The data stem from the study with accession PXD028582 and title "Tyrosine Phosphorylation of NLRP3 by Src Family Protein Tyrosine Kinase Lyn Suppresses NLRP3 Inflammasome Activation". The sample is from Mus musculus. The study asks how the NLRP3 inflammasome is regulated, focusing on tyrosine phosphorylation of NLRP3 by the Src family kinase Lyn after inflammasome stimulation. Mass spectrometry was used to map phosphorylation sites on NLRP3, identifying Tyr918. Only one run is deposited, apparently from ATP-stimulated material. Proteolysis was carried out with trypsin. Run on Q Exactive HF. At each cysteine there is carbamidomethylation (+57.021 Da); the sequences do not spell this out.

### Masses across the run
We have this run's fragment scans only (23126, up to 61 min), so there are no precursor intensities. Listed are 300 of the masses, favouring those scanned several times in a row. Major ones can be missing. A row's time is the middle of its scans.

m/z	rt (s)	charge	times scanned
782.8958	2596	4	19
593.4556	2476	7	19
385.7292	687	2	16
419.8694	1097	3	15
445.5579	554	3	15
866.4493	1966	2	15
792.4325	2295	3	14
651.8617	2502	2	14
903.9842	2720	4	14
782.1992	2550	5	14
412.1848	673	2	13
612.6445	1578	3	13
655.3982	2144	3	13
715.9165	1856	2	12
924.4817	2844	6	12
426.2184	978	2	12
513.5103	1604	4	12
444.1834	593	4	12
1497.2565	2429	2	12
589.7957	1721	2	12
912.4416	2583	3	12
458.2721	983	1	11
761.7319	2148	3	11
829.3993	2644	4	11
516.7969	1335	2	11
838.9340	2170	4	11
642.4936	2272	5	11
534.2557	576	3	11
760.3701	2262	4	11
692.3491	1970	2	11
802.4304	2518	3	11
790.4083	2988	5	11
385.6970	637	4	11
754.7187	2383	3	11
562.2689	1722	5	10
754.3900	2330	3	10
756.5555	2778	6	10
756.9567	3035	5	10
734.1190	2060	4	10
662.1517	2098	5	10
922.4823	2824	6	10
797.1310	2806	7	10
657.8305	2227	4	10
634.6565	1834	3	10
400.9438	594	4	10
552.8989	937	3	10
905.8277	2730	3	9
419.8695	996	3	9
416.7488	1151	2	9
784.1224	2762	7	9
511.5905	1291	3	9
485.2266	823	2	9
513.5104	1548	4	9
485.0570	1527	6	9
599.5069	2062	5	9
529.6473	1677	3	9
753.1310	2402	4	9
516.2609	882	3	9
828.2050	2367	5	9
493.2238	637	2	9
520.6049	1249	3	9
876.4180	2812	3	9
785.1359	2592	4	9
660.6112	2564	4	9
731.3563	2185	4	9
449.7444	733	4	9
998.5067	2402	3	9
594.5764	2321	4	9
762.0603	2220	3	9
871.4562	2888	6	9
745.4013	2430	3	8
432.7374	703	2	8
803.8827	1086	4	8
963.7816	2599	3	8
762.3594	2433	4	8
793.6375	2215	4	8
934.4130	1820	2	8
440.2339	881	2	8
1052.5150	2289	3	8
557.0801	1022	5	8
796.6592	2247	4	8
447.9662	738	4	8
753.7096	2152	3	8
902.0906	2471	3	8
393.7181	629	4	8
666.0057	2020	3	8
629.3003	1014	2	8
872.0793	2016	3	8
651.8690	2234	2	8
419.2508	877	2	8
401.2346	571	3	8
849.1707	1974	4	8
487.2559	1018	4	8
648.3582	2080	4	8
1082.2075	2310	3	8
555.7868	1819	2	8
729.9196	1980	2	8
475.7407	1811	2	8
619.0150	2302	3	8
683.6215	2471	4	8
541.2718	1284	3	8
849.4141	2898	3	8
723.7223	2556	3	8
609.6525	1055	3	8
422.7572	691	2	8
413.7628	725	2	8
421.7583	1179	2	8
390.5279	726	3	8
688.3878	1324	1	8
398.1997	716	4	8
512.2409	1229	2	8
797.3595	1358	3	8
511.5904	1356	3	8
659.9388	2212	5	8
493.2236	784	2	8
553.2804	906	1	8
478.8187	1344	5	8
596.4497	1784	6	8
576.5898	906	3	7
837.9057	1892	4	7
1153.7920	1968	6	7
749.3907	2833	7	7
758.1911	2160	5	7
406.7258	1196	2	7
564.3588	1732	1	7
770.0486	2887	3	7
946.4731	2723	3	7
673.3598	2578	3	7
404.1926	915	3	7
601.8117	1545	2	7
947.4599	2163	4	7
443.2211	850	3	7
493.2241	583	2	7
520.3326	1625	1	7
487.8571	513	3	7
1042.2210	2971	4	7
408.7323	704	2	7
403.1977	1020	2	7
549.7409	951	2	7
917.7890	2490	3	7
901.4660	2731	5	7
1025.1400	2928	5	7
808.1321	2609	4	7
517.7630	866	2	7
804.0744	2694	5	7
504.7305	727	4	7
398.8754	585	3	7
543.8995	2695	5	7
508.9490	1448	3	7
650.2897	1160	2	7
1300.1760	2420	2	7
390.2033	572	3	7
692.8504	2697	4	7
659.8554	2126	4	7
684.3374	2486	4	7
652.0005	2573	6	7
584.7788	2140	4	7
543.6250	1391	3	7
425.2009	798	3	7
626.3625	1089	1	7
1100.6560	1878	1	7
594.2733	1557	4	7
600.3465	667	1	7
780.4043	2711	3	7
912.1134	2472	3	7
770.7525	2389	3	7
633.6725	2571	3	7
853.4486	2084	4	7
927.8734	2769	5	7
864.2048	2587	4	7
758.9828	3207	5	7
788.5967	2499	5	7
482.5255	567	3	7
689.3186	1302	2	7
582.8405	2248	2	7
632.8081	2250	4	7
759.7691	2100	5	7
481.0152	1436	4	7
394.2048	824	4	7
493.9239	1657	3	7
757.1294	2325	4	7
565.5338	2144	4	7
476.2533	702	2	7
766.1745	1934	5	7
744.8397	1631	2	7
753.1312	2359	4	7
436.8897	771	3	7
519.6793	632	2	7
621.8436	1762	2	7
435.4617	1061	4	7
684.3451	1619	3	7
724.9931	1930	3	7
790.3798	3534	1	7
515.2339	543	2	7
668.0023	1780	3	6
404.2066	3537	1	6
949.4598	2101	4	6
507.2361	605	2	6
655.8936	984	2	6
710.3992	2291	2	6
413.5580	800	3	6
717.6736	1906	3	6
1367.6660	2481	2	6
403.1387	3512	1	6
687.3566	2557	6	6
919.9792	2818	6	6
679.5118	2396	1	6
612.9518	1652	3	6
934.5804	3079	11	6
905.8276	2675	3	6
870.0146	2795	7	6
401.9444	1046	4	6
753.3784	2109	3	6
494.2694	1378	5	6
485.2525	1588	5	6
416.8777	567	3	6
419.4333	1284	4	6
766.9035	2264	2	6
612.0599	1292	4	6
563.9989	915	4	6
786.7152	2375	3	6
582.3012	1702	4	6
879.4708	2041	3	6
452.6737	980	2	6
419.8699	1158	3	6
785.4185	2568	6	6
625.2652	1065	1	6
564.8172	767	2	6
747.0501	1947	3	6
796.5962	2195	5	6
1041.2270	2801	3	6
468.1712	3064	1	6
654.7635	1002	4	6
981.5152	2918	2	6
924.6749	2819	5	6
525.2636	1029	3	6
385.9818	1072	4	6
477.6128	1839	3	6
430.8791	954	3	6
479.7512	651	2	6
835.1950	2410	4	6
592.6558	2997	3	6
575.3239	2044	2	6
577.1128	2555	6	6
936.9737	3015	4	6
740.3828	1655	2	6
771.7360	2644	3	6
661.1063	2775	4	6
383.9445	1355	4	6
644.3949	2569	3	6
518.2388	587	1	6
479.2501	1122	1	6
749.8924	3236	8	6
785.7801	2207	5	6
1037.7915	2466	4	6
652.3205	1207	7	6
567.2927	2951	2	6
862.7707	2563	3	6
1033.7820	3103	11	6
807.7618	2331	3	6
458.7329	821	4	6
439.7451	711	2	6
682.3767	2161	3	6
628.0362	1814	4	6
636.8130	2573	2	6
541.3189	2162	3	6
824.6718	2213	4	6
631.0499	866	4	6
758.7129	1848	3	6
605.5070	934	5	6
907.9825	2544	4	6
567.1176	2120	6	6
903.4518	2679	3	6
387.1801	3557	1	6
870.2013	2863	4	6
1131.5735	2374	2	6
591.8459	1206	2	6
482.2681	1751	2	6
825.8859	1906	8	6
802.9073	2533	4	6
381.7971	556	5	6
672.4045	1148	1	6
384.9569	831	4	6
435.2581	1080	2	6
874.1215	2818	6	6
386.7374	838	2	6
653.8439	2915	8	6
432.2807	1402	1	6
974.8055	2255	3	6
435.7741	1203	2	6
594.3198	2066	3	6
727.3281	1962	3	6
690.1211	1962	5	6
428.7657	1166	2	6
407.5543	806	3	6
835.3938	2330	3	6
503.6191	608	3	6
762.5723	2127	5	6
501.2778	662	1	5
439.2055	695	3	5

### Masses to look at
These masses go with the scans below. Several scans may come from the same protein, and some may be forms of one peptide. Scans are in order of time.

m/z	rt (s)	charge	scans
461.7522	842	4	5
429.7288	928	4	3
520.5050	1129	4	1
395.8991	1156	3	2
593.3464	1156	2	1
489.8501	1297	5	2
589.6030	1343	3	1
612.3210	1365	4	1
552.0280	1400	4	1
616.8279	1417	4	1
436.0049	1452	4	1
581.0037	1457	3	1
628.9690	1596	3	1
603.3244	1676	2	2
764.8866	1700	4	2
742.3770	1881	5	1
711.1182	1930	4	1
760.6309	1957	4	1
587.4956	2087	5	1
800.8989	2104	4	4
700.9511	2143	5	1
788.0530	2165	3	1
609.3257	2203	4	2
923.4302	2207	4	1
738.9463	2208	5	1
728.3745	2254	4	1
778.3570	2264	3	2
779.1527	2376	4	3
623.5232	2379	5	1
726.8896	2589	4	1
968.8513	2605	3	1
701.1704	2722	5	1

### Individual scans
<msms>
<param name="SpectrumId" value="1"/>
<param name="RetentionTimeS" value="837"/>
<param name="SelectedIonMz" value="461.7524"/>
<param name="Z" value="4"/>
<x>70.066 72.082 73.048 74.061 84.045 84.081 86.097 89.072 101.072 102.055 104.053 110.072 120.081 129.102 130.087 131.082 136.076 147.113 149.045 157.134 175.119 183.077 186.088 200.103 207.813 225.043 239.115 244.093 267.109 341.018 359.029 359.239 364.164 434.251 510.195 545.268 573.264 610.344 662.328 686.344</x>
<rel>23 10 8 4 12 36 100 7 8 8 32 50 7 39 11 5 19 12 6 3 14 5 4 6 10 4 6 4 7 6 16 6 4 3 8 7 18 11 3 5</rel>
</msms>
Fragment ions:
147.11  y1 +K
74.06  y1++
573.26  b5
686.34  b6 +I
129.10  y1-H2O
130.09  y1-NH3
131.08  a2
545.27  a5
84.05  E-H2O immonium
84.08  K-NH3 immonium
86.10  L/I immonium
101.07  Q immonium
102.06  E immonium
Call: ASREEILAQAKENEKK
Certainty: 60%

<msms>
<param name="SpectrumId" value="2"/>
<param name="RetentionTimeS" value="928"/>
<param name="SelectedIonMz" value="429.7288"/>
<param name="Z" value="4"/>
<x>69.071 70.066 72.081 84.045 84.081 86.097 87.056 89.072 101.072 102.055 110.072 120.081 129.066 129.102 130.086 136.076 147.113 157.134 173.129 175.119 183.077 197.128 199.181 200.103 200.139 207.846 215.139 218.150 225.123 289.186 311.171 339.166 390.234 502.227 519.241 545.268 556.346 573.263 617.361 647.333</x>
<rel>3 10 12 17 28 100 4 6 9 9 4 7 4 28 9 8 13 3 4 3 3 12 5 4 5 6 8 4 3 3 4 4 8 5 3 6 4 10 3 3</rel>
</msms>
Fragment ions:
147.11  y1 +K
519.24  y4 +ENE
647.33  y5 +K
573.26  b5
129.10  y1-H2O
130.09  y1-NH3
545.27  a5
502.23  internal-SREE
84.05  E-H2O immonium
84.08  K-NH3 immonium
86.10  L/I immonium
87.06  N immonium
101.07  Q immonium
102.06  E immonium
Call: ASREEILAQAKENEK
Certainty: 90%

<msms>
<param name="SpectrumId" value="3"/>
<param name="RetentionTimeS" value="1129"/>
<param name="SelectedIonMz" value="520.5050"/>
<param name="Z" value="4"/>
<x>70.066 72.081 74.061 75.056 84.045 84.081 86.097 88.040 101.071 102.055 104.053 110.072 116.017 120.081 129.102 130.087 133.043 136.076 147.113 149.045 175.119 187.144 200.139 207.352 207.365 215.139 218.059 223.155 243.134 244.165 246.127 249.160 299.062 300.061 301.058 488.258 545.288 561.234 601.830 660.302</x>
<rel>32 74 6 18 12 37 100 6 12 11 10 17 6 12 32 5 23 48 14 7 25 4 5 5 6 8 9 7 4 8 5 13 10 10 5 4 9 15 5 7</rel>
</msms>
Fragment ions:
175.12  y1 +R
545.29  y9++
601.83  y10++ +L
561.23  b5
660.30  b6 +V
72.08  V immonium
74.06  T immonium
84.05  E-H2O immonium
84.08  K-NH3 immonium
86.10  L/I immonium
88.04  D immonium
102.06  E immonium
104.05  M immonium
133.04  C(cam) immonium
Call: KMEDGVGCLETAEEAKRR
Certainty: 90%

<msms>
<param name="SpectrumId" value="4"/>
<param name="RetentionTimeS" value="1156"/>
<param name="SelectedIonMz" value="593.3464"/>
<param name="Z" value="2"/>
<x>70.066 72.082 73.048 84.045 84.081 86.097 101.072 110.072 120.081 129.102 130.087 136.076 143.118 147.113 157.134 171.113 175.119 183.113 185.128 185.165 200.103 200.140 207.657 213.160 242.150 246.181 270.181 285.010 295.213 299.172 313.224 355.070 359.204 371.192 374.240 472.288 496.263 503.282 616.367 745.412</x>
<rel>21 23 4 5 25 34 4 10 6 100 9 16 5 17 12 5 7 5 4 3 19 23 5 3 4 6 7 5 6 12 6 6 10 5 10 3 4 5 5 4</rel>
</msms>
Fragment ions:
147.11  y1 +K
246.18  y2 +V
374.24  y4 +GA
503.28  y5 +E
616.37  y6 +L
745.41  y7 +E
200.14  b2 +AK
313.22  b3 +L
129.10  y1-H2O
130.09  y1-NH3
183.11  b2-NH3
295.21  b3-H2O
371.19  internal-LQE
72.08  V immonium
84.05  E-H2O immonium
84.08  K-NH3 immonium
86.10  L/I immonium
101.07  Q immonium
Call: AKLQELEGAVK
Certainty: 99%

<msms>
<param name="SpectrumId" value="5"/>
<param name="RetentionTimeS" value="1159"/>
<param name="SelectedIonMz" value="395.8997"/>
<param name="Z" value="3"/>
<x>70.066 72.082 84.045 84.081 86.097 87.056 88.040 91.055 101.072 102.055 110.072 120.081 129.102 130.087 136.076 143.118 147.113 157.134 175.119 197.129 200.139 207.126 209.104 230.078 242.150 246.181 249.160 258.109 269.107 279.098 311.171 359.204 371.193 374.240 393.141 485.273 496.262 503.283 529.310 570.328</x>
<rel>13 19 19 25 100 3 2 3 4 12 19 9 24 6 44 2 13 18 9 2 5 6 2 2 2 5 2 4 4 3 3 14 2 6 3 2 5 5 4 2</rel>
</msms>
The same neutral mass as scan 4, at another charge and at about the same time. Shared peaks include scan 4's b2, y1, y2, y4 and y5.
Fragment ions:
147.11  y1 +K
246.18  y2 +V
374.24  y4 +GA
503.28  y5 +E
200.14  b2 +AK
570.33  b5 +LQE
129.10  y1-H2O
130.09  y1-NH3
485.27  y5-H2O
258.11  internal-EGA
371.19  internal-LQE
72.08  V immonium
84.05  E-H2O immonium
84.08  K-NH3 immonium
86.10  L/I immonium
101.07  Q immonium
102.06  E immonium
Call: AKLQELEGAVK
Certainty: 99%

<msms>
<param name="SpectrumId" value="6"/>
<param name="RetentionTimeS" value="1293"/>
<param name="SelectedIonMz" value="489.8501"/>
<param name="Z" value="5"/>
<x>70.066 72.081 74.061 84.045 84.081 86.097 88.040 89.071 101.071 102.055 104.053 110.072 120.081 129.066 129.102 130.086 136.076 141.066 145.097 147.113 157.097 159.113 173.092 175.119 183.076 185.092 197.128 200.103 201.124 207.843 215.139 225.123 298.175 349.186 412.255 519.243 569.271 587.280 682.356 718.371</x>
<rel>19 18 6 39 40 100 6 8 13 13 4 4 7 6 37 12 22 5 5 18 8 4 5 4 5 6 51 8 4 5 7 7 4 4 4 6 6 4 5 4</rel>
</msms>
Fragment ions:
147.11  y1 +K
74.06  y1++
519.24  y4 +ENE
718.37  y6 +AK
587.28  b10++
129.10  y1-H2O
130.09  y1-NH3
225.12  b2-H2O
102.06  a1
215.14  a2
84.05  E-H2O immonium
84.08  K-NH3 immonium
86.10  L/I immonium
88.04  D immonium
101.07  Q immonium
Call: ELDDTRASREEILAQAKENEK
Certainty: 60%

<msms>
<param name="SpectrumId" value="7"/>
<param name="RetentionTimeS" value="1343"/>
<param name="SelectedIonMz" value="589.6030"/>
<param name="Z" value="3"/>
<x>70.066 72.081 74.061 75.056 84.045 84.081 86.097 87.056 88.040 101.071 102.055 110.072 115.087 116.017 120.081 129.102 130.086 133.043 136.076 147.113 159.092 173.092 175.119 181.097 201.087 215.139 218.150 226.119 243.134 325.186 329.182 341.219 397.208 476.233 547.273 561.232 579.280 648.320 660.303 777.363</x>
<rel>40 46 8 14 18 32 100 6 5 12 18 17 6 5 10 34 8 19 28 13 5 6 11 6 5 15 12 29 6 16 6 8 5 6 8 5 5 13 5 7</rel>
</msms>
Fragment ions:
147.11  y1 +K
74.06  y1++
218.15  y2 +A
476.23  y4 +EE
547.27  y5 +A
648.32  y6 +T
777.36  y7 +E
561.23  b5
660.30  b6 +V
129.10  y1-H2O
130.09  y1-NH3
329.18  y3-H2O
72.08  V immonium
84.05  E-H2O immonium
84.08  K-NH3 immonium
86.10  L/I immonium
88.04  D immonium
102.06  E immonium
133.04  C(cam) immonium
Call: KMEDGVGCLETAEEAK
Certainty: 99%

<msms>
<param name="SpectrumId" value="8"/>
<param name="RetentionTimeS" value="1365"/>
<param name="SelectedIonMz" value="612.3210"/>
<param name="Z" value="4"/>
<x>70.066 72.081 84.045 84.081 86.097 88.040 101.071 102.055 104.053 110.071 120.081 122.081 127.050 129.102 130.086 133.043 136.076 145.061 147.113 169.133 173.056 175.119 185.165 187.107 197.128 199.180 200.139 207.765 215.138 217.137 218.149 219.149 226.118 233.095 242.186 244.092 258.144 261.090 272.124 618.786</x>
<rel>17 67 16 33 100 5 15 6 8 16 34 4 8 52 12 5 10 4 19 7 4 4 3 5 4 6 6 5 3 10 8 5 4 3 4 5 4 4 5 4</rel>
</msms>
Fragment ions:
147.11  y1 +K
218.15  y2 +A
618.79  y10++
242.19  b2 +LK
129.10  y1-H2O
130.09  y1-NH3
200.14  y2-H2O
84.05  E-H2O immonium
84.08  K-NH3 immonium
86.10  L/I immonium
88.04  D immonium
101.07  Q immonium
102.06  E immonium
104.05  M immonium
133.04  C(cam) immonium
Call: LKKLEEDQIIMEDQNCKLAK
Certainty: 60%

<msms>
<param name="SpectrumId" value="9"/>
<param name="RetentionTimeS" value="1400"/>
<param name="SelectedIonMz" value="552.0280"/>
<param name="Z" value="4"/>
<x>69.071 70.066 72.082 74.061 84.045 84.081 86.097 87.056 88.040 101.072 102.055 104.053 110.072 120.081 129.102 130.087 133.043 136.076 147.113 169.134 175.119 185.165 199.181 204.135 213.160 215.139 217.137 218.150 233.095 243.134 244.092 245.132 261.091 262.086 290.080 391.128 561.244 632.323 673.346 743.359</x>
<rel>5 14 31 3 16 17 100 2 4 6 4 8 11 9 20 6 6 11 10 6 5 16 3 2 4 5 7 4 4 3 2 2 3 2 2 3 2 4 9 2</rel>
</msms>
Fragment ions:
147.11  y1 +K
74.06  y1++
218.15  y2 +A
743.36  b6
129.10  y1-H2O
130.09  y1-NH3
84.05  E-H2O immonium
84.08  K-NH3 immonium
86.10  L/I immonium
87.06  N immonium
88.04  D immonium
101.07  Q immonium
102.06  E immonium
104.05  M immonium
133.04  C(cam) immonium
Call: KLEEDQIIMEDQNCKLAK
Certainty: 60%

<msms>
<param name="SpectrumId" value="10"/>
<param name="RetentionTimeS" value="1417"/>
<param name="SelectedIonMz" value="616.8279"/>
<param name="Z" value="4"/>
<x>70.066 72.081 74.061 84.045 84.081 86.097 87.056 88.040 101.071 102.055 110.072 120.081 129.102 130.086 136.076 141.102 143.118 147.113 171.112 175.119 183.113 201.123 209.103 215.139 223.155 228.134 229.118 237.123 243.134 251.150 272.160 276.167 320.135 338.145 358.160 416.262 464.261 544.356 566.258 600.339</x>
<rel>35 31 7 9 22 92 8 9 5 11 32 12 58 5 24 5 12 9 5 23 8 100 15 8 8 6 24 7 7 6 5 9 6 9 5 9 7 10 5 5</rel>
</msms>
Fragment ions:
175.12  y1 +R
416.26  y3 +QL
544.36  y4 +K
229.12  b2 +DL
358.16  b3 +E
566.26  b5 +AH
88.04  a1
201.12  a2
209.10  internal-AH
215.14  internal-LE-CO
223.16  internal-HI-CO
243.13  internal-LE
251.15  internal-HI
320.14  internal-EAH-H2O
338.15  internal-EAH
74.06  T immonium
84.05  E-H2O immonium
84.08  K-NH3 immonium
86.10  L/I immonium
87.06  N immonium
101.07  Q immonium
102.06  E immonium
110.07  H immonium
Call: DLEAHIDTANKNREEAIKQLR
Certainty: 90%

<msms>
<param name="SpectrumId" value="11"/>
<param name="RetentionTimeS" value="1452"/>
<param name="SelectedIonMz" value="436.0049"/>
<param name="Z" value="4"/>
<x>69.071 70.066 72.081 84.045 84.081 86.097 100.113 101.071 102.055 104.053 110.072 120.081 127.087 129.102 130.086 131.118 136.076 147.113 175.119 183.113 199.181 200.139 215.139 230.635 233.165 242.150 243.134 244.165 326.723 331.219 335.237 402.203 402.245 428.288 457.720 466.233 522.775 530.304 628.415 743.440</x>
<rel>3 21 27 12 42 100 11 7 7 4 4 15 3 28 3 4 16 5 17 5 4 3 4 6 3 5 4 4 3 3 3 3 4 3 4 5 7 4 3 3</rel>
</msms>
Fragment ions:
175.12  y1 +R
331.22  y2 +R
230.64  y3++ +E
402.20  y6++ +VED
466.23  y7++ +Q
522.78  y8++ +L
457.72  y7-NH3++
242.15  internal-LQ
72.08  V immonium
84.05  E-H2O immonium
84.08  K-NH3 immonium
86.10  L/I immonium
101.07  Q immonium
102.06  E immonium
Call: KLKDVLLQVEDERR
Certainty: 90%

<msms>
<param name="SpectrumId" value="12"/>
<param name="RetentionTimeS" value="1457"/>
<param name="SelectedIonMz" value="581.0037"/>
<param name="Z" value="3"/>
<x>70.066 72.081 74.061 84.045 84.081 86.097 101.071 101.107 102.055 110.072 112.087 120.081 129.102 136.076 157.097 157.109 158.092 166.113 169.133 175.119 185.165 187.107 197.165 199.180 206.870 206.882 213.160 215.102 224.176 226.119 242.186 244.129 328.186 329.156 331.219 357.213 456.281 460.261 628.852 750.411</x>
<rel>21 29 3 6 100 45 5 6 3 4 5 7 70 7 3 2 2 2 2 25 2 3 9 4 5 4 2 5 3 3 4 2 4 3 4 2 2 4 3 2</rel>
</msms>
Fragment ions:
175.12  y1 +R
331.22  y2 +R
166.11  y2++
460.26  y3 +E
628.85  y10++
750.41  y12++ +KD
242.19  b2 +KL
157.11  y1-H2O
158.09  y1-NH3
224.18  b2-H2O
101.11  a1
328.19  internal-DVL
357.21  internal-LKD
456.28  internal-LKDV
72.08  V immonium
84.05  E-H2O immonium
84.08  K-NH3 immonium
86.10  L/I immonium
101.07  Q immonium
102.06  E immonium
112.09  R-NH3 immonium
Call: KLKDVLLQVEDERR
Certainty: 90%

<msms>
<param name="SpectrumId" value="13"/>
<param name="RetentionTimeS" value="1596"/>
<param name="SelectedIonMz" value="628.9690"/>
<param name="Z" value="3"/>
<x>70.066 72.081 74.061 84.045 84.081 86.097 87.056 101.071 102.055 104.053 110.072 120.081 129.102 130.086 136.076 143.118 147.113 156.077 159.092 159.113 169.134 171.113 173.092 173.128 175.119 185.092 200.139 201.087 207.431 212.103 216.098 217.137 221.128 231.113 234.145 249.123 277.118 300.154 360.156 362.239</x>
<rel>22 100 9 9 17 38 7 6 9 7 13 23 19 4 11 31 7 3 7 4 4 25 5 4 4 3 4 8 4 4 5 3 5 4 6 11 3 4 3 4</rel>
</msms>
Fragment ions:
147.11  y1 +K
74.06  y1++
234.15  y2 +S
362.24  y3 +K
171.11  b2 +VA
300.15  b3 +E
129.10  y1-H2O
130.09  y1-NH3
143.12  a2
173.09  internal-AE-CO
201.09  internal-AE
216.10  internal-TN
221.13  internal-FT-CO
231.11  internal-FT-H2O
249.12  internal-FT
277.12  internal-EF
72.08  V immonium
84.05  E-H2O immonium
84.08  K-NH3 immonium
86.10  L/I immonium
87.06  N immonium
102.06  E immonium
104.05  M immonium
120.08  F immonium
Call: VAEFTTNLMEEEEKSK
Certainty: 90%

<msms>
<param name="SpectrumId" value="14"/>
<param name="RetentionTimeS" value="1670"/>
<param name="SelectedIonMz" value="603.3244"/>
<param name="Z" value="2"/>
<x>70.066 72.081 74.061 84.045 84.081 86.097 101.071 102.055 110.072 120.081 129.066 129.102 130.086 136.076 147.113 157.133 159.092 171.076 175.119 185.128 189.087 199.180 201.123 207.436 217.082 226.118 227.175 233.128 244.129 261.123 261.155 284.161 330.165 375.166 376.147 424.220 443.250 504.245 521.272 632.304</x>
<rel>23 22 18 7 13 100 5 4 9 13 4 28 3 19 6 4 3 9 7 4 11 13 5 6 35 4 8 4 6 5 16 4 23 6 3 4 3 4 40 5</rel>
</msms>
Fragment ions:
147.11  y1 +K
261.16  y2 +N
424.22  y3 +Y
521.27  y4 +P
217.08  b2 +TD
330.17  b3 +L
443.25  b4 +L
129.10  y1-H2O
130.09  y1-NH3
244.13  y2-NH3
504.25  y4-NH3
632.30  y5-H2O
74.06  a1
189.09  a2
199.18  internal-LL-CO
227.18  internal-LL
233.13  internal-PY-CO
261.12  internal-PY
375.17  internal-PYN
70.07  P immonium
84.05  E-H2O immonium
84.08  K-NH3 immonium
86.10  L/I immonium
102.06  E immonium
136.08  Y immonium
Call: TDLLLEPYNK
Certainty: 99%

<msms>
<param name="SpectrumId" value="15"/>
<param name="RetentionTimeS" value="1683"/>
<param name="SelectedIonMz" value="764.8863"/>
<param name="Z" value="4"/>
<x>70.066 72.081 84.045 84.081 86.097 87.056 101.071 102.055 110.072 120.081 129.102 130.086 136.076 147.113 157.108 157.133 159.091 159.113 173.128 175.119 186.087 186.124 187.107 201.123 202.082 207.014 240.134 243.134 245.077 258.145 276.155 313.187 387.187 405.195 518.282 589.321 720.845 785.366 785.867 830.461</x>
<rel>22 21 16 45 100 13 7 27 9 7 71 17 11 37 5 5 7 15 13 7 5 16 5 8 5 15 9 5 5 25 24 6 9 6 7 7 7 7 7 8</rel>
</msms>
Fragment ions:
147.11  y1 +K
276.16  y2 +E
405.20  y3 +E
518.28  y4 +L
589.32  y5 +A
830.46  y8 +GAL
720.85  b12++
785.37  b13++ +E
129.10  y1-H2O
130.09  y1-NH3
258.15  y2-H2O
387.19  y3-H2O
313.19  internal-GALA
84.05  E-H2O immonium
84.08  K-NH3 immonium
86.10  L/I immonium
87.06  N immonium
101.07  Q immonium
102.06  E immonium
785.87  b13++ M+1
Call: RQAQQERDELADEIANSSGKGALALEEK
Certainty: 90%

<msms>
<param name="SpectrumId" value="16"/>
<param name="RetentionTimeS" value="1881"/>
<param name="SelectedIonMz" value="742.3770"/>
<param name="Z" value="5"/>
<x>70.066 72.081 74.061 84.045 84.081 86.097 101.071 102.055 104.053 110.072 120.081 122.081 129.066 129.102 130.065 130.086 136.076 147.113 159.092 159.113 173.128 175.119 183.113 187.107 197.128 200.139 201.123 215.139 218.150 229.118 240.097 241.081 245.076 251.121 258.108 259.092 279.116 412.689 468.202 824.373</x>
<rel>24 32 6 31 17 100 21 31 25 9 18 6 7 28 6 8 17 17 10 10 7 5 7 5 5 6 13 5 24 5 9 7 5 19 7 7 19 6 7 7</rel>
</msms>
Fragment ions:
147.11  y1 +K
74.06  y1++
218.15  y2 +A
468.20  b4
824.37  b7 +IQD
412.69  b7++
129.10  y1-H2O
130.09  y1-NH3
200.14  y2-H2O
201.12  y2-NH3
129.07  internal-GA
229.12  internal-DL
240.10  internal-EQ-H2O
241.08  internal-EE-H2O
245.08  internal-DE
258.11  internal-EQ
259.09  internal-EE
72.08  V immonium
84.05  E-H2O immonium
84.08  K-NH3 immonium
86.10  L/I immonium
101.07  Q immonium
102.06  E immonium
104.05  M immonium
110.07  H immonium
Call: MQAHIQDLEEQLDEEEGARQKLQLEKVTAEAK
Certainty: 60%

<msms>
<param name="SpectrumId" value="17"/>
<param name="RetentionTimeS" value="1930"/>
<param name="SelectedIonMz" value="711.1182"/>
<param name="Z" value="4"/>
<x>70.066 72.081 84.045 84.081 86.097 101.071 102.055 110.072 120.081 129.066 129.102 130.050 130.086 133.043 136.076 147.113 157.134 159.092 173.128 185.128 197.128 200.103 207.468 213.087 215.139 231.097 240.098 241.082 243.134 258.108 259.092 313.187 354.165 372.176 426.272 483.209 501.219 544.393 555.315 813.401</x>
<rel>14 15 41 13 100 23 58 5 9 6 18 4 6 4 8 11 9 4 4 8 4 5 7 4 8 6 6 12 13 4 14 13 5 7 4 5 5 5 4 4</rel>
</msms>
Fragment ions:
147.11  y1 +K
544.39  y4 +RLK
185.13  b2 +IA
313.19  b3 +Q
426.27  b4 +L
555.32  b5 +E
813.40  b7 +EE
129.10  y1-H2O
130.09  y1-NH3
157.13  a2
354.17  internal-LEE-H2O
372.18  internal-LEE
501.22  internal-LEEE
84.05  E-H2O immonium
84.08  K-NH3 immonium
86.10  L/I immonium
101.07  Q immonium
102.06  E immonium
Call: IAQLEEELEEEQGNTELINDRLKK
Certainty: 90%

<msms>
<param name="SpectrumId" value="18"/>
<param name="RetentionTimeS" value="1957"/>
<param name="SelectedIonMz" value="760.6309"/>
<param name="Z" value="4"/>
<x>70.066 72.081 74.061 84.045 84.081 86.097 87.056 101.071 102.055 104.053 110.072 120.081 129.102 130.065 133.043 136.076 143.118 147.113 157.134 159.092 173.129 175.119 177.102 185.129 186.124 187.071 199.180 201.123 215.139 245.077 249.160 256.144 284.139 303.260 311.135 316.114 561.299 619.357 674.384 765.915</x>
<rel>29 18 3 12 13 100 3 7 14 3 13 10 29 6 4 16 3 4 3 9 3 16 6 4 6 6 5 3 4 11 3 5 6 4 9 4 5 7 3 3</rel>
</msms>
Fragment ions:
175.12  y1 +R
561.30  y4 +EEK
674.38  y5 +L
765.92  y15++
311.14  b3 +(-17.03)-QAQ
84.05  a1
316.11  internal-ADE
84.08  K-NH3 immonium
86.10  L/I immonium
87.06  N immonium
101.07  Q immonium
102.06  E immonium
Call: (-17.03)-QAQQERDELADEIANSSGKGALALEEKR
Certainty: 60%

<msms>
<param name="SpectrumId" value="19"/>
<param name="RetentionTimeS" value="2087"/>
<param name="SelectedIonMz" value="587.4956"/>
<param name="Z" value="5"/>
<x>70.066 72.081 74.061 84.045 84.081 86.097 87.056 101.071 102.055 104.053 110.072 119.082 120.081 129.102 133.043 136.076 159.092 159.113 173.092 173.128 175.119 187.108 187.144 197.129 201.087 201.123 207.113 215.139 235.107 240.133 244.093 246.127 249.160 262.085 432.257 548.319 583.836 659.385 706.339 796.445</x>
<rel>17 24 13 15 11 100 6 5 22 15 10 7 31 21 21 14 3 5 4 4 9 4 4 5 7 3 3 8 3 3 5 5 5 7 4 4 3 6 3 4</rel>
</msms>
Fragment ions:
175.12  y1 +R
432.26  y3 +KE
659.39  y5 +NL
796.45  y6 +H
548.32  y9++ +SVL
583.84  y10++ +A
235.11  b2 +FS
706.34  b6
207.11  a2
159.11  internal-SV-CO
173.09  internal-AE-CO
187.11  internal-SV
187.14  internal-LT-CO
197.13  internal-LT-H2O
201.09  internal-AE
215.14  internal-LT
244.09  internal-NE
262.09  internal-TC
72.08  V immonium
74.06  T immonium
84.05  E-H2O immonium
84.08  K-NH3 immonium
86.10  L/I immonium
87.06  N immonium
102.06  E immonium
104.05  M immonium
110.07  H immonium
120.08  F immonium
133.04  C(cam) immonium
Call: FSKVEDMAELTCLNEASVLHNLKER
Certainty: 90%

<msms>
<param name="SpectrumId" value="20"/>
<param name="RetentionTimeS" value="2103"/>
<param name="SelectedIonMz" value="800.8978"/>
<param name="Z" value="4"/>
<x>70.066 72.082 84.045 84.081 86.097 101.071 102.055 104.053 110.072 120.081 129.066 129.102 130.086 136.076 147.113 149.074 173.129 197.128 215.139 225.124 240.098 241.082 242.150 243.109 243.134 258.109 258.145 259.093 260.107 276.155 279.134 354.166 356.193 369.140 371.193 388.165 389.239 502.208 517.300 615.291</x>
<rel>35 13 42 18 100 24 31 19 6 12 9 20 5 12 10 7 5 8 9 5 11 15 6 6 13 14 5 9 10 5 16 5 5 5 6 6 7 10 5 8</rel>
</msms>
Fragment ions:
147.11  y1 +K
276.16  y2 +E
389.24  y3 +L
517.30  y4 +Q
260.11  b2 +MQ
388.17  b3 +Q
502.21  b4 +N
615.29  b5 +I
129.10  y1-H2O
130.09  y1-NH3
258.15  y2-H2O
356.19  internal-QNI
371.19  internal-IQE
84.05  E-H2O immonium
84.08  K-NH3 immonium
86.10  L/I immonium
101.07  Q immonium
102.06  E immonium
104.05  M immonium
Call: MQQNIQELEEQLEEEESARQKLQLEK
Certainty: 90%

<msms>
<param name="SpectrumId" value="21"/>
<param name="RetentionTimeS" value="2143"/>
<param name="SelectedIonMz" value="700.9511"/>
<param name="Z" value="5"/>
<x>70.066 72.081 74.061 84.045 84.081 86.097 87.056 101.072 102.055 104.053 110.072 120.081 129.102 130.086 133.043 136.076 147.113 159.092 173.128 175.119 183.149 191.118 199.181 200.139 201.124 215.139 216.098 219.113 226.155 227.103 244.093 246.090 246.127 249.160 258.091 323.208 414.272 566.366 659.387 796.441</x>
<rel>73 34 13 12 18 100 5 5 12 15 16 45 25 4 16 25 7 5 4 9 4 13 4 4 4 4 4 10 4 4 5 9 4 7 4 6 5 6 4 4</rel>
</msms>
Compared with scan 19, the neutral mass is about 567.28 Da heavier. The peaks in common include scan 19's y1, y5 and y6.
Fragment ions:
175.12  y1 +R
659.39  y5
796.44  y6 +H
246.09  b2 +MN
215.14  internal-LT
216.10  internal-NE-CO
226.16  internal-PK
244.09  internal-NE
323.21  internal-PPK
70.07  P immonium
72.08  V immonium
74.06  T immonium
84.05  E-H2O immonium
84.08  K-NH3 immonium
86.10  L/I immonium
87.06  N immonium
102.06  E immonium
104.05  M immonium
110.07  H immonium
120.08  F immonium
133.04  C(cam) immonium
Call: MNPPKFSKVEDMAELTCLNEASVLHNLKER
Certainty: 60%

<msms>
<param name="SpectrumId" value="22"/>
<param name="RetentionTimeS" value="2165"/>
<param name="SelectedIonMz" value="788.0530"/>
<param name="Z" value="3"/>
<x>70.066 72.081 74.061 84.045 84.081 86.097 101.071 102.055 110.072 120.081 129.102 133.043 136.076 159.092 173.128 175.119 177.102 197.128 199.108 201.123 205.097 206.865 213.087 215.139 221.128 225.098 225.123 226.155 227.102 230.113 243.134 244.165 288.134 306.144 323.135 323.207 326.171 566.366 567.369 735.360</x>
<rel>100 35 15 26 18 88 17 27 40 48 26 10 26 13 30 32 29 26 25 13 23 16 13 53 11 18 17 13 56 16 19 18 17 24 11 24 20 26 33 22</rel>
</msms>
Fragment ions:
175.12  y1 +R
243.13  b2 +EL
225.12  b2-H2O
102.06  a1
215.14  a2
74.06  T immonium
84.05  E-H2O immonium
86.10  L/I immonium
101.07  Q immonium
Call: ELETQISELQEDLESERASR
Certainty: 60%

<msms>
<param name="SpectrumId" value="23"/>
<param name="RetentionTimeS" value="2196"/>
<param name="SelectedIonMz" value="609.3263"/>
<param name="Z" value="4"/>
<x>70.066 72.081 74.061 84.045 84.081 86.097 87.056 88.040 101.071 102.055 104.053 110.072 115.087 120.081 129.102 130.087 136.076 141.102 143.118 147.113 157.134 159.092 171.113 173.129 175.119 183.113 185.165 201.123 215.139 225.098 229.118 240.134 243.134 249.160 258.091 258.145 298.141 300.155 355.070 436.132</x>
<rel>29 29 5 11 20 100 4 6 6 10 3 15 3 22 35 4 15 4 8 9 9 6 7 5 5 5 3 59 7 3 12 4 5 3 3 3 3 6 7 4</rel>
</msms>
Fragment ions:
147.11  y1 +K
74.06  y1++
229.12  b2 +DL
129.10  y1-H2O
130.09  y1-NH3
258.15  y2-H2O
88.04  a1
201.12  a2
143.12  internal-GL-CO
171.11  internal-GL
215.14  internal-LE-CO
243.13  internal-LE
300.16  internal-LEG
72.08  V immonium
84.05  E-H2O immonium
84.08  K-NH3 immonium
86.10  L/I immonium
101.07  Q immonium
102.06  E immonium
136.08  Y immonium
Call: DLEGLSQRLEEKVAAYDKLEK
Certainty: 60%

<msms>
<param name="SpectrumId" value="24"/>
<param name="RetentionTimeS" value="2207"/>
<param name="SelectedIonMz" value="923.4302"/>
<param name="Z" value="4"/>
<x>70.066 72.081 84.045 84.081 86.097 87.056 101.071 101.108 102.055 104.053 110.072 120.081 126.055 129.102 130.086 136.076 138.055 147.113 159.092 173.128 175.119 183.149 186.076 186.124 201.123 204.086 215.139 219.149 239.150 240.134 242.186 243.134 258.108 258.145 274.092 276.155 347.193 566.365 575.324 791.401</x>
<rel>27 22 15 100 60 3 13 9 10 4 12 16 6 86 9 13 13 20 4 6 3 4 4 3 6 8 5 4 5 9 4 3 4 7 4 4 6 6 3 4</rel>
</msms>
Fragment ions:
147.11  y1 +K
276.16  y2 +E
347.19  y3 +A
129.10  y1-H2O
130.09  y1-NH3
258.15  y2-H2O
239.15  b2-H2O
240.13  b2-NH3
120.08  b2-H2O++
101.11  a1
72.08  V immonium
84.05  E-H2O immonium
84.08  K-NH3 immonium
86.10  L/I immonium
101.07  Q immonium
102.06  E immonium
110.07  H immonium
136.08  Y immonium
Call: KQELEEICHDLEARVEEEEERCQYLQAEK
Certainty: 60%

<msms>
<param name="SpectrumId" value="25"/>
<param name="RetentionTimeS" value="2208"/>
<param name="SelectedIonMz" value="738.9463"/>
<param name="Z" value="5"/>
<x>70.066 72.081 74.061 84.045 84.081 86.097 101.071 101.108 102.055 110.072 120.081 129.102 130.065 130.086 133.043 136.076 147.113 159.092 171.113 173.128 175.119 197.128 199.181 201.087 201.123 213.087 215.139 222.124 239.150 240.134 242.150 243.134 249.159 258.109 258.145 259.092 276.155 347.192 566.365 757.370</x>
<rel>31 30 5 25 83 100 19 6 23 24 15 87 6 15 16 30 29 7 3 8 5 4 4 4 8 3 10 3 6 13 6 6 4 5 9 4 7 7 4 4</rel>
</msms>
Fragment ions:
147.11  y1 +K
74.06  y1++
276.16  y2 +E
347.19  y3 +A
757.37  b6
129.10  y1-H2O
130.09  y1-NH3
258.15  y2-H2O
239.15  b2-H2O
240.13  b2-NH3
120.08  b2-H2O++
101.11  a1
201.09  internal-EA
215.14  internal-EL-CO
242.15  internal-LQ
243.13  internal-EL
258.11  internal-QE
259.09  internal-EE
72.08  V immonium
84.05  E-H2O immonium
84.08  K-NH3 immonium
86.10  L/I immonium
101.07  Q immonium
102.06  E immonium
110.07  H immonium
133.04  C(cam) immonium
136.08  Y immonium
Call: KQELEEICHDLEARVEEEEERCQYLQAEK
Certainty: 60%

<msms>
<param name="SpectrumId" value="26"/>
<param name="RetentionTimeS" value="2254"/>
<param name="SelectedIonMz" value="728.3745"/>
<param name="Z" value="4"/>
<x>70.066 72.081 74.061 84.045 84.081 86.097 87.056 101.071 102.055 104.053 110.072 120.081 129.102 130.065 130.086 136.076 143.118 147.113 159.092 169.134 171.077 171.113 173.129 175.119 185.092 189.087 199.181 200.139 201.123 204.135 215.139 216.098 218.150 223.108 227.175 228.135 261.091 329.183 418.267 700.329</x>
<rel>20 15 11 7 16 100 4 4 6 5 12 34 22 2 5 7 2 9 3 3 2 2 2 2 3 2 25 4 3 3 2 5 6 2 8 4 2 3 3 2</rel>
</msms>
Fragment ions:
147.11  y1 +K
74.06  y1++
218.15  y2 +A
418.27  y4 +SL
227.18  b2 +LL
129.10  y1-H2O
130.09  y1-NH3
200.14  y2-H2O
201.12  y2-NH3
199.18  a2
143.12  internal-VA-CO
171.11  internal-VA
216.10  internal-TN
228.14  internal-NL
261.09  internal-ME
329.18  internal-TNL
72.08  V immonium
84.05  E-H2O immonium
84.08  K-NH3 immonium
86.10  L/I immonium
87.06  N immonium
102.06  E immonium
104.05  M immonium
120.08  F immonium
Call: LLEDRVAEFTTNLMEEEEKSKSLAK
Certainty: 60%

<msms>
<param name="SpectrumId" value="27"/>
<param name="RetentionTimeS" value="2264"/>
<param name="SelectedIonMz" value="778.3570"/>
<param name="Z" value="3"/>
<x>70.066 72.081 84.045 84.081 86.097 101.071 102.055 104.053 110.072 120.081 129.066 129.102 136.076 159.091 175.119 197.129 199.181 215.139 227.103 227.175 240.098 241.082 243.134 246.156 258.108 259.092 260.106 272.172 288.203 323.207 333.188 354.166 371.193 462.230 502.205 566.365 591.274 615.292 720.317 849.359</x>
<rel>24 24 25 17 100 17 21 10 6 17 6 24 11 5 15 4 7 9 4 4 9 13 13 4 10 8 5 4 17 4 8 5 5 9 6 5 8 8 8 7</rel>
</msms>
Relative to scan 20, the neutral mass is about 867.51 Da lighter. Shared peaks include that scan's b2, b4 and b5.
Fragment ions:
175.12  y1 +R
246.16  y2 +A
333.19  y3 +S
462.23  y4 +E
591.27  y5 +E
720.32  y6 +E
849.36  y7 +E
260.11  b2 +MQ
502.21  b4 +QN
615.29  b5 +I
371.19  internal-IQE
84.05  E-H2O immonium
86.10  L/I immonium
101.07  Q immonium
102.06  E immonium
104.05  M immonium
Call: MQQNIQELEEQLEEEESAR
Certainty: 99%

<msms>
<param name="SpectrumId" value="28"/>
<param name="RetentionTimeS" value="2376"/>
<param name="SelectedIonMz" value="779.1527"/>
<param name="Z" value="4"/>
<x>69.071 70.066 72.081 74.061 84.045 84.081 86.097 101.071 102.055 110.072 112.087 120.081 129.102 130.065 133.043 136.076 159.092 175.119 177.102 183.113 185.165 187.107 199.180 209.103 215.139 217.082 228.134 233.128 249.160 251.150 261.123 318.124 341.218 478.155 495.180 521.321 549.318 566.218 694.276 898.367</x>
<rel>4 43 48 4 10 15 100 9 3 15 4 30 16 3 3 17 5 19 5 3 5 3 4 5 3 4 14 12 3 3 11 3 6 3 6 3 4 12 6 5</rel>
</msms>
Fragment ions:
175.12  y1 +R
495.18  y3 +CC
566.22  y4 +A
694.28  y5 +Q
898.37  y7 +GF
228.13  b3 +AGV
341.22  b4 +L
549.32  b6 +AH
318.12  y2-NH3
478.16  y3-NH3
101.07  a2
521.32  a6
209.10  internal-AH
215.14  internal-IT
217.08  internal-TD
251.15  internal-HL
72.08  V immonium
74.06  T immonium
84.05  E-H2O immonium
84.08  K-NH3 immonium
86.10  L/I immonium
102.06  E immonium
110.07  H immonium
112.09  R-NH3 immonium
120.08  F immonium
133.04  C(cam) immonium
Call: AGVLAHLEEERDLKITDVIIGFQACCR
Certainty: 90%

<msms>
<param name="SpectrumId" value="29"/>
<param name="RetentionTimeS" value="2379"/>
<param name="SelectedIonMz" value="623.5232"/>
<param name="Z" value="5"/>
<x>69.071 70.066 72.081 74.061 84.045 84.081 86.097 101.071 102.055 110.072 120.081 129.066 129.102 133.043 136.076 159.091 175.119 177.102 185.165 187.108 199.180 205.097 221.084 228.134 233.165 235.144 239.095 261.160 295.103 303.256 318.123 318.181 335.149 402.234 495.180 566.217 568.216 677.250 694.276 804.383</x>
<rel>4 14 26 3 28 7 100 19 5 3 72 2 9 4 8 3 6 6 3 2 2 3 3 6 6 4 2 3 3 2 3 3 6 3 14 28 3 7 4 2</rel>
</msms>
The same neutral mass as scan 28, in a different charge state and at about the same time. Shared peaks include scan 28's b3, y1, y3, y4 and y5.
Fragment ions:
175.12  y1 +R
335.15  y2 +C
495.18  y3 +C
566.22  y4 +A
694.28  y5 +Q
129.07  b2 +AG
228.13  b3 +V
318.12  y2-NH3
677.25  y5-NH3
101.07  a2
177.10  internal-GF-CO
205.10  internal-GF
318.18  internal-IGF
72.08  V immonium
74.06  T immonium
84.05  E-H2O immonium
84.08  K-NH3 immonium
86.10  L/I immonium
102.06  E immonium
110.07  H immonium
120.08  F immonium
133.04  C(cam) immonium
Call: AGVLAHLEEERDLKITDVIIGFQACCR
Certainty: 90%

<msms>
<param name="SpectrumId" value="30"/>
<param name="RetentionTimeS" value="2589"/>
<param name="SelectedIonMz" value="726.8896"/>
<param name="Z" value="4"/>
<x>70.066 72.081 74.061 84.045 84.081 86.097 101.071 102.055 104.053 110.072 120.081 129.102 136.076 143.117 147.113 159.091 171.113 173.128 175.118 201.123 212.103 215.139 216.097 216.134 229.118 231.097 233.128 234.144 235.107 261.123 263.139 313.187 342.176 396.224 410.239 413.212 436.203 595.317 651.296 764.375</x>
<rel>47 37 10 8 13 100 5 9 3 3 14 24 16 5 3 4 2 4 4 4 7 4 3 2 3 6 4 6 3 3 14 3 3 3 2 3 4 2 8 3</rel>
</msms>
Fragment ions:
147.11  y1 +K
74.06  y1++
234.14  y2 +S
436.20  y4 +SD
651.30  y6 +SQ
764.38  y7 +L
231.10  b2 +TE
129.10  y1-H2O
216.13  y2-H2O
143.12  internal-GL-CO
171.11  internal-GL
173.13  internal-VT-CO
201.12  internal-VT
216.10  internal-SQ
229.12  internal-VE
72.08  V immonium
84.05  E-H2O immonium
84.08  K-NH3 immonium
86.10  L/I immonium
101.07  Q immonium
102.06  E immonium
Call: TELADKVTKLQVELDSVTGLLSQSDSK
Certainty: 60%

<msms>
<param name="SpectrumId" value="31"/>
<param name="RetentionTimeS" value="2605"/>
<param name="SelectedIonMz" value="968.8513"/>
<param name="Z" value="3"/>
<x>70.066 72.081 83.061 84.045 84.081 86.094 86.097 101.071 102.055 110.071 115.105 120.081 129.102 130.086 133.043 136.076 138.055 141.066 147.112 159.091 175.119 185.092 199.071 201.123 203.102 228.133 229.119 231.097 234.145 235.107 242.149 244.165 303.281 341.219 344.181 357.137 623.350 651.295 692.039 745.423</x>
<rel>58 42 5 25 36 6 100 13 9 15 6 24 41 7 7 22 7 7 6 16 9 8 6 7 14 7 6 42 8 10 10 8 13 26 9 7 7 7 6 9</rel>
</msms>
Fragment ions:
147.11  y1 +K
234.15  y2 +S
651.30  y6
231.10  b2 +TE
344.18  b3 +L
129.10  y1-H2O
130.09  y1-NH3
203.10  a2
341.22  internal-LQV
72.08  V immonium
84.05  E-H2O immonium
84.08  K-NH3 immonium
86.10  L/I immonium
101.07  Q immonium
102.06  E immonium
Call: TELADKVTKLQVELDSVTGLLSQSDSK
Certainty: 60%

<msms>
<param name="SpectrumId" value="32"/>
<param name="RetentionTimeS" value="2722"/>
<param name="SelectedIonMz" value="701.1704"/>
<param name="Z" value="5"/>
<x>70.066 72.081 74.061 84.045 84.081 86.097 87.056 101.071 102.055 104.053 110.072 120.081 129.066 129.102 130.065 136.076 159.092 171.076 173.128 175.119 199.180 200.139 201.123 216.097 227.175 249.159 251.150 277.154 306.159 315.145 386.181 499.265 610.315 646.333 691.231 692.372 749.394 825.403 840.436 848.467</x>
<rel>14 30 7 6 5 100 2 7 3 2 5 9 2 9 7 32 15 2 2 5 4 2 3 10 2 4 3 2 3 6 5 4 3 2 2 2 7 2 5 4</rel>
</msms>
Fragment ions:
175.12  y1 +R
840.44  y6
386.18  b3 +TFH
499.27  b4 +I
646.33  b5 +F
74.06  a1
101.07  internal-GA-CO
129.07  internal-GA
173.13  internal-LS-CO
199.18  internal-LL-CO
201.12  internal-LS
216.10  internal-SGA
227.18  internal-LL
249.16  internal-YL-CO
251.15  internal-HI
277.15  internal-YL
70.07  P immonium
84.05  E-H2O immonium
84.08  K-NH3 immonium
86.10  L/I immonium
87.06  N immonium
102.06  E immonium
110.07  H immonium
120.08  F immonium
136.08  Y immonium
Call: TFHIFYYLLSGAGEHLKTDLLLEPYNKYR
Certainty: 60%

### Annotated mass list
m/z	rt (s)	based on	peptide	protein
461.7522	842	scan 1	ASREEILAQAKENEKK (uncertain)	Myh9, if the peptide is right
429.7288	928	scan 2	ASREEILAQAKENEK	Myh9
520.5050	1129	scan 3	KMEDGVGCLETAEEAKRR	Myh9
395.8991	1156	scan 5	AKLQELEGAVK	Myh10
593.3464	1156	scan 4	AKLQELEGAVK	Myh10
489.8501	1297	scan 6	ELDDTRASREEILAQAKENEK (uncertain)	Myh9, if the peptide is right
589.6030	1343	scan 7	KMEDGVGCLETAEEAK	Myh9
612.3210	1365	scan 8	LKKLEEDQIIMEDQNCKLAK (uncertain)	Myh9, if the peptide is right
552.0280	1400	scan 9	KLEEDQIIMEDQNCKLAK (uncertain)	Myh9, if the peptide is right
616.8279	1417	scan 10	DLEAHIDTANKNREEAIKQLR	Myh9
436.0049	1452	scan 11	KLKDVLLQVEDERR	Myh9
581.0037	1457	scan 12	KLKDVLLQVEDERR	Myh9
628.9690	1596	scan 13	VAEFTTNLMEEEEKSK	Myh9
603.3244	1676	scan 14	TDLLLEPYNK	Myh9
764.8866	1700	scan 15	RQAQQERDELADEIANSSGKGALALEEK	Myh9
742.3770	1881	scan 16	MQAHIQDLEEQLDEEEGARQKLQLEKVTAEAK (uncertain)	Myh10, if the peptide is right
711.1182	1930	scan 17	IAQLEEELEEEQGNTELINDRLKK	Myh9
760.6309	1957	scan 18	(-17.03)-QAQQERDELADEIANSSGKGALALEEKR (uncertain)	Myh9, if the peptide is right
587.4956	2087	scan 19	FSKVEDMAELTCLNEASVLHNLKER	Myh9
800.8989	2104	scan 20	MQQNIQELEEQLEEEESARQKLQLEK	Myh9
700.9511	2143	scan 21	MNPPKFSKVEDMAELTCLNEASVLHNLKER (uncertain)	Myh9, if the peptide is right
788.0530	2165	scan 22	ELETQISELQEDLESERASR (uncertain)	Myh9, if the peptide is right
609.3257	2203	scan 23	DLEGLSQRLEEKVAAYDKLEK (uncertain)	Myh9, if the peptide is right
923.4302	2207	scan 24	KQELEEICHDLEARVEEEEERCQYLQAEK (uncertain)	Myh9, if the peptide is right
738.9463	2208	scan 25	KQELEEICHDLEARVEEEEERCQYLQAEK (uncertain)	Myh9, if the peptide is right
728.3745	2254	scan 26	LLEDRVAEFTTNLMEEEEKSKSLAK (uncertain)	Myh9, if the peptide is right
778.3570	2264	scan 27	MQQNIQELEEQLEEEESAR	Myh9
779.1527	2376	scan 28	AGVLAHLEEERDLKITDVIIGFQACCR	Myh9
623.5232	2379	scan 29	AGVLAHLEEERDLKITDVIIGFQACCR	Myh9
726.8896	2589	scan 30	TELADKVTKLQVELDSVTGLLSQSDSK (uncertain)	Myh9, if the peptide is right
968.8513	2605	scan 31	TELADKVTKLQVELDSVTGLLSQSDSK (uncertain)	Myh9, if the peptide is right
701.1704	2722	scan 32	TFHIFYYLLSGAGEHLKTDLLLEPYNKYR (uncertain)	Myh9, if the peptide is right

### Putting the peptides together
- Scans 2, 3, 7, 10, 11, 12, 13, 14, 15, 17, 19, 20, 27, 28 and 29: 13 peptides of Myosin-9 (Myh9, Q8VDD5). These scans cover residues 80-104, 290-299, 765-791, 941-966, 1001-1016, 1372-1389, 1621-1641, 1659-1673, 1697-1724, 1731-1754 and 1843-1856 of its 1960 residues. Scans 1, 6, 8, 9, 18, 21, 22, 23, 24, 25, 26, 30, 31 and 32 may belong here too.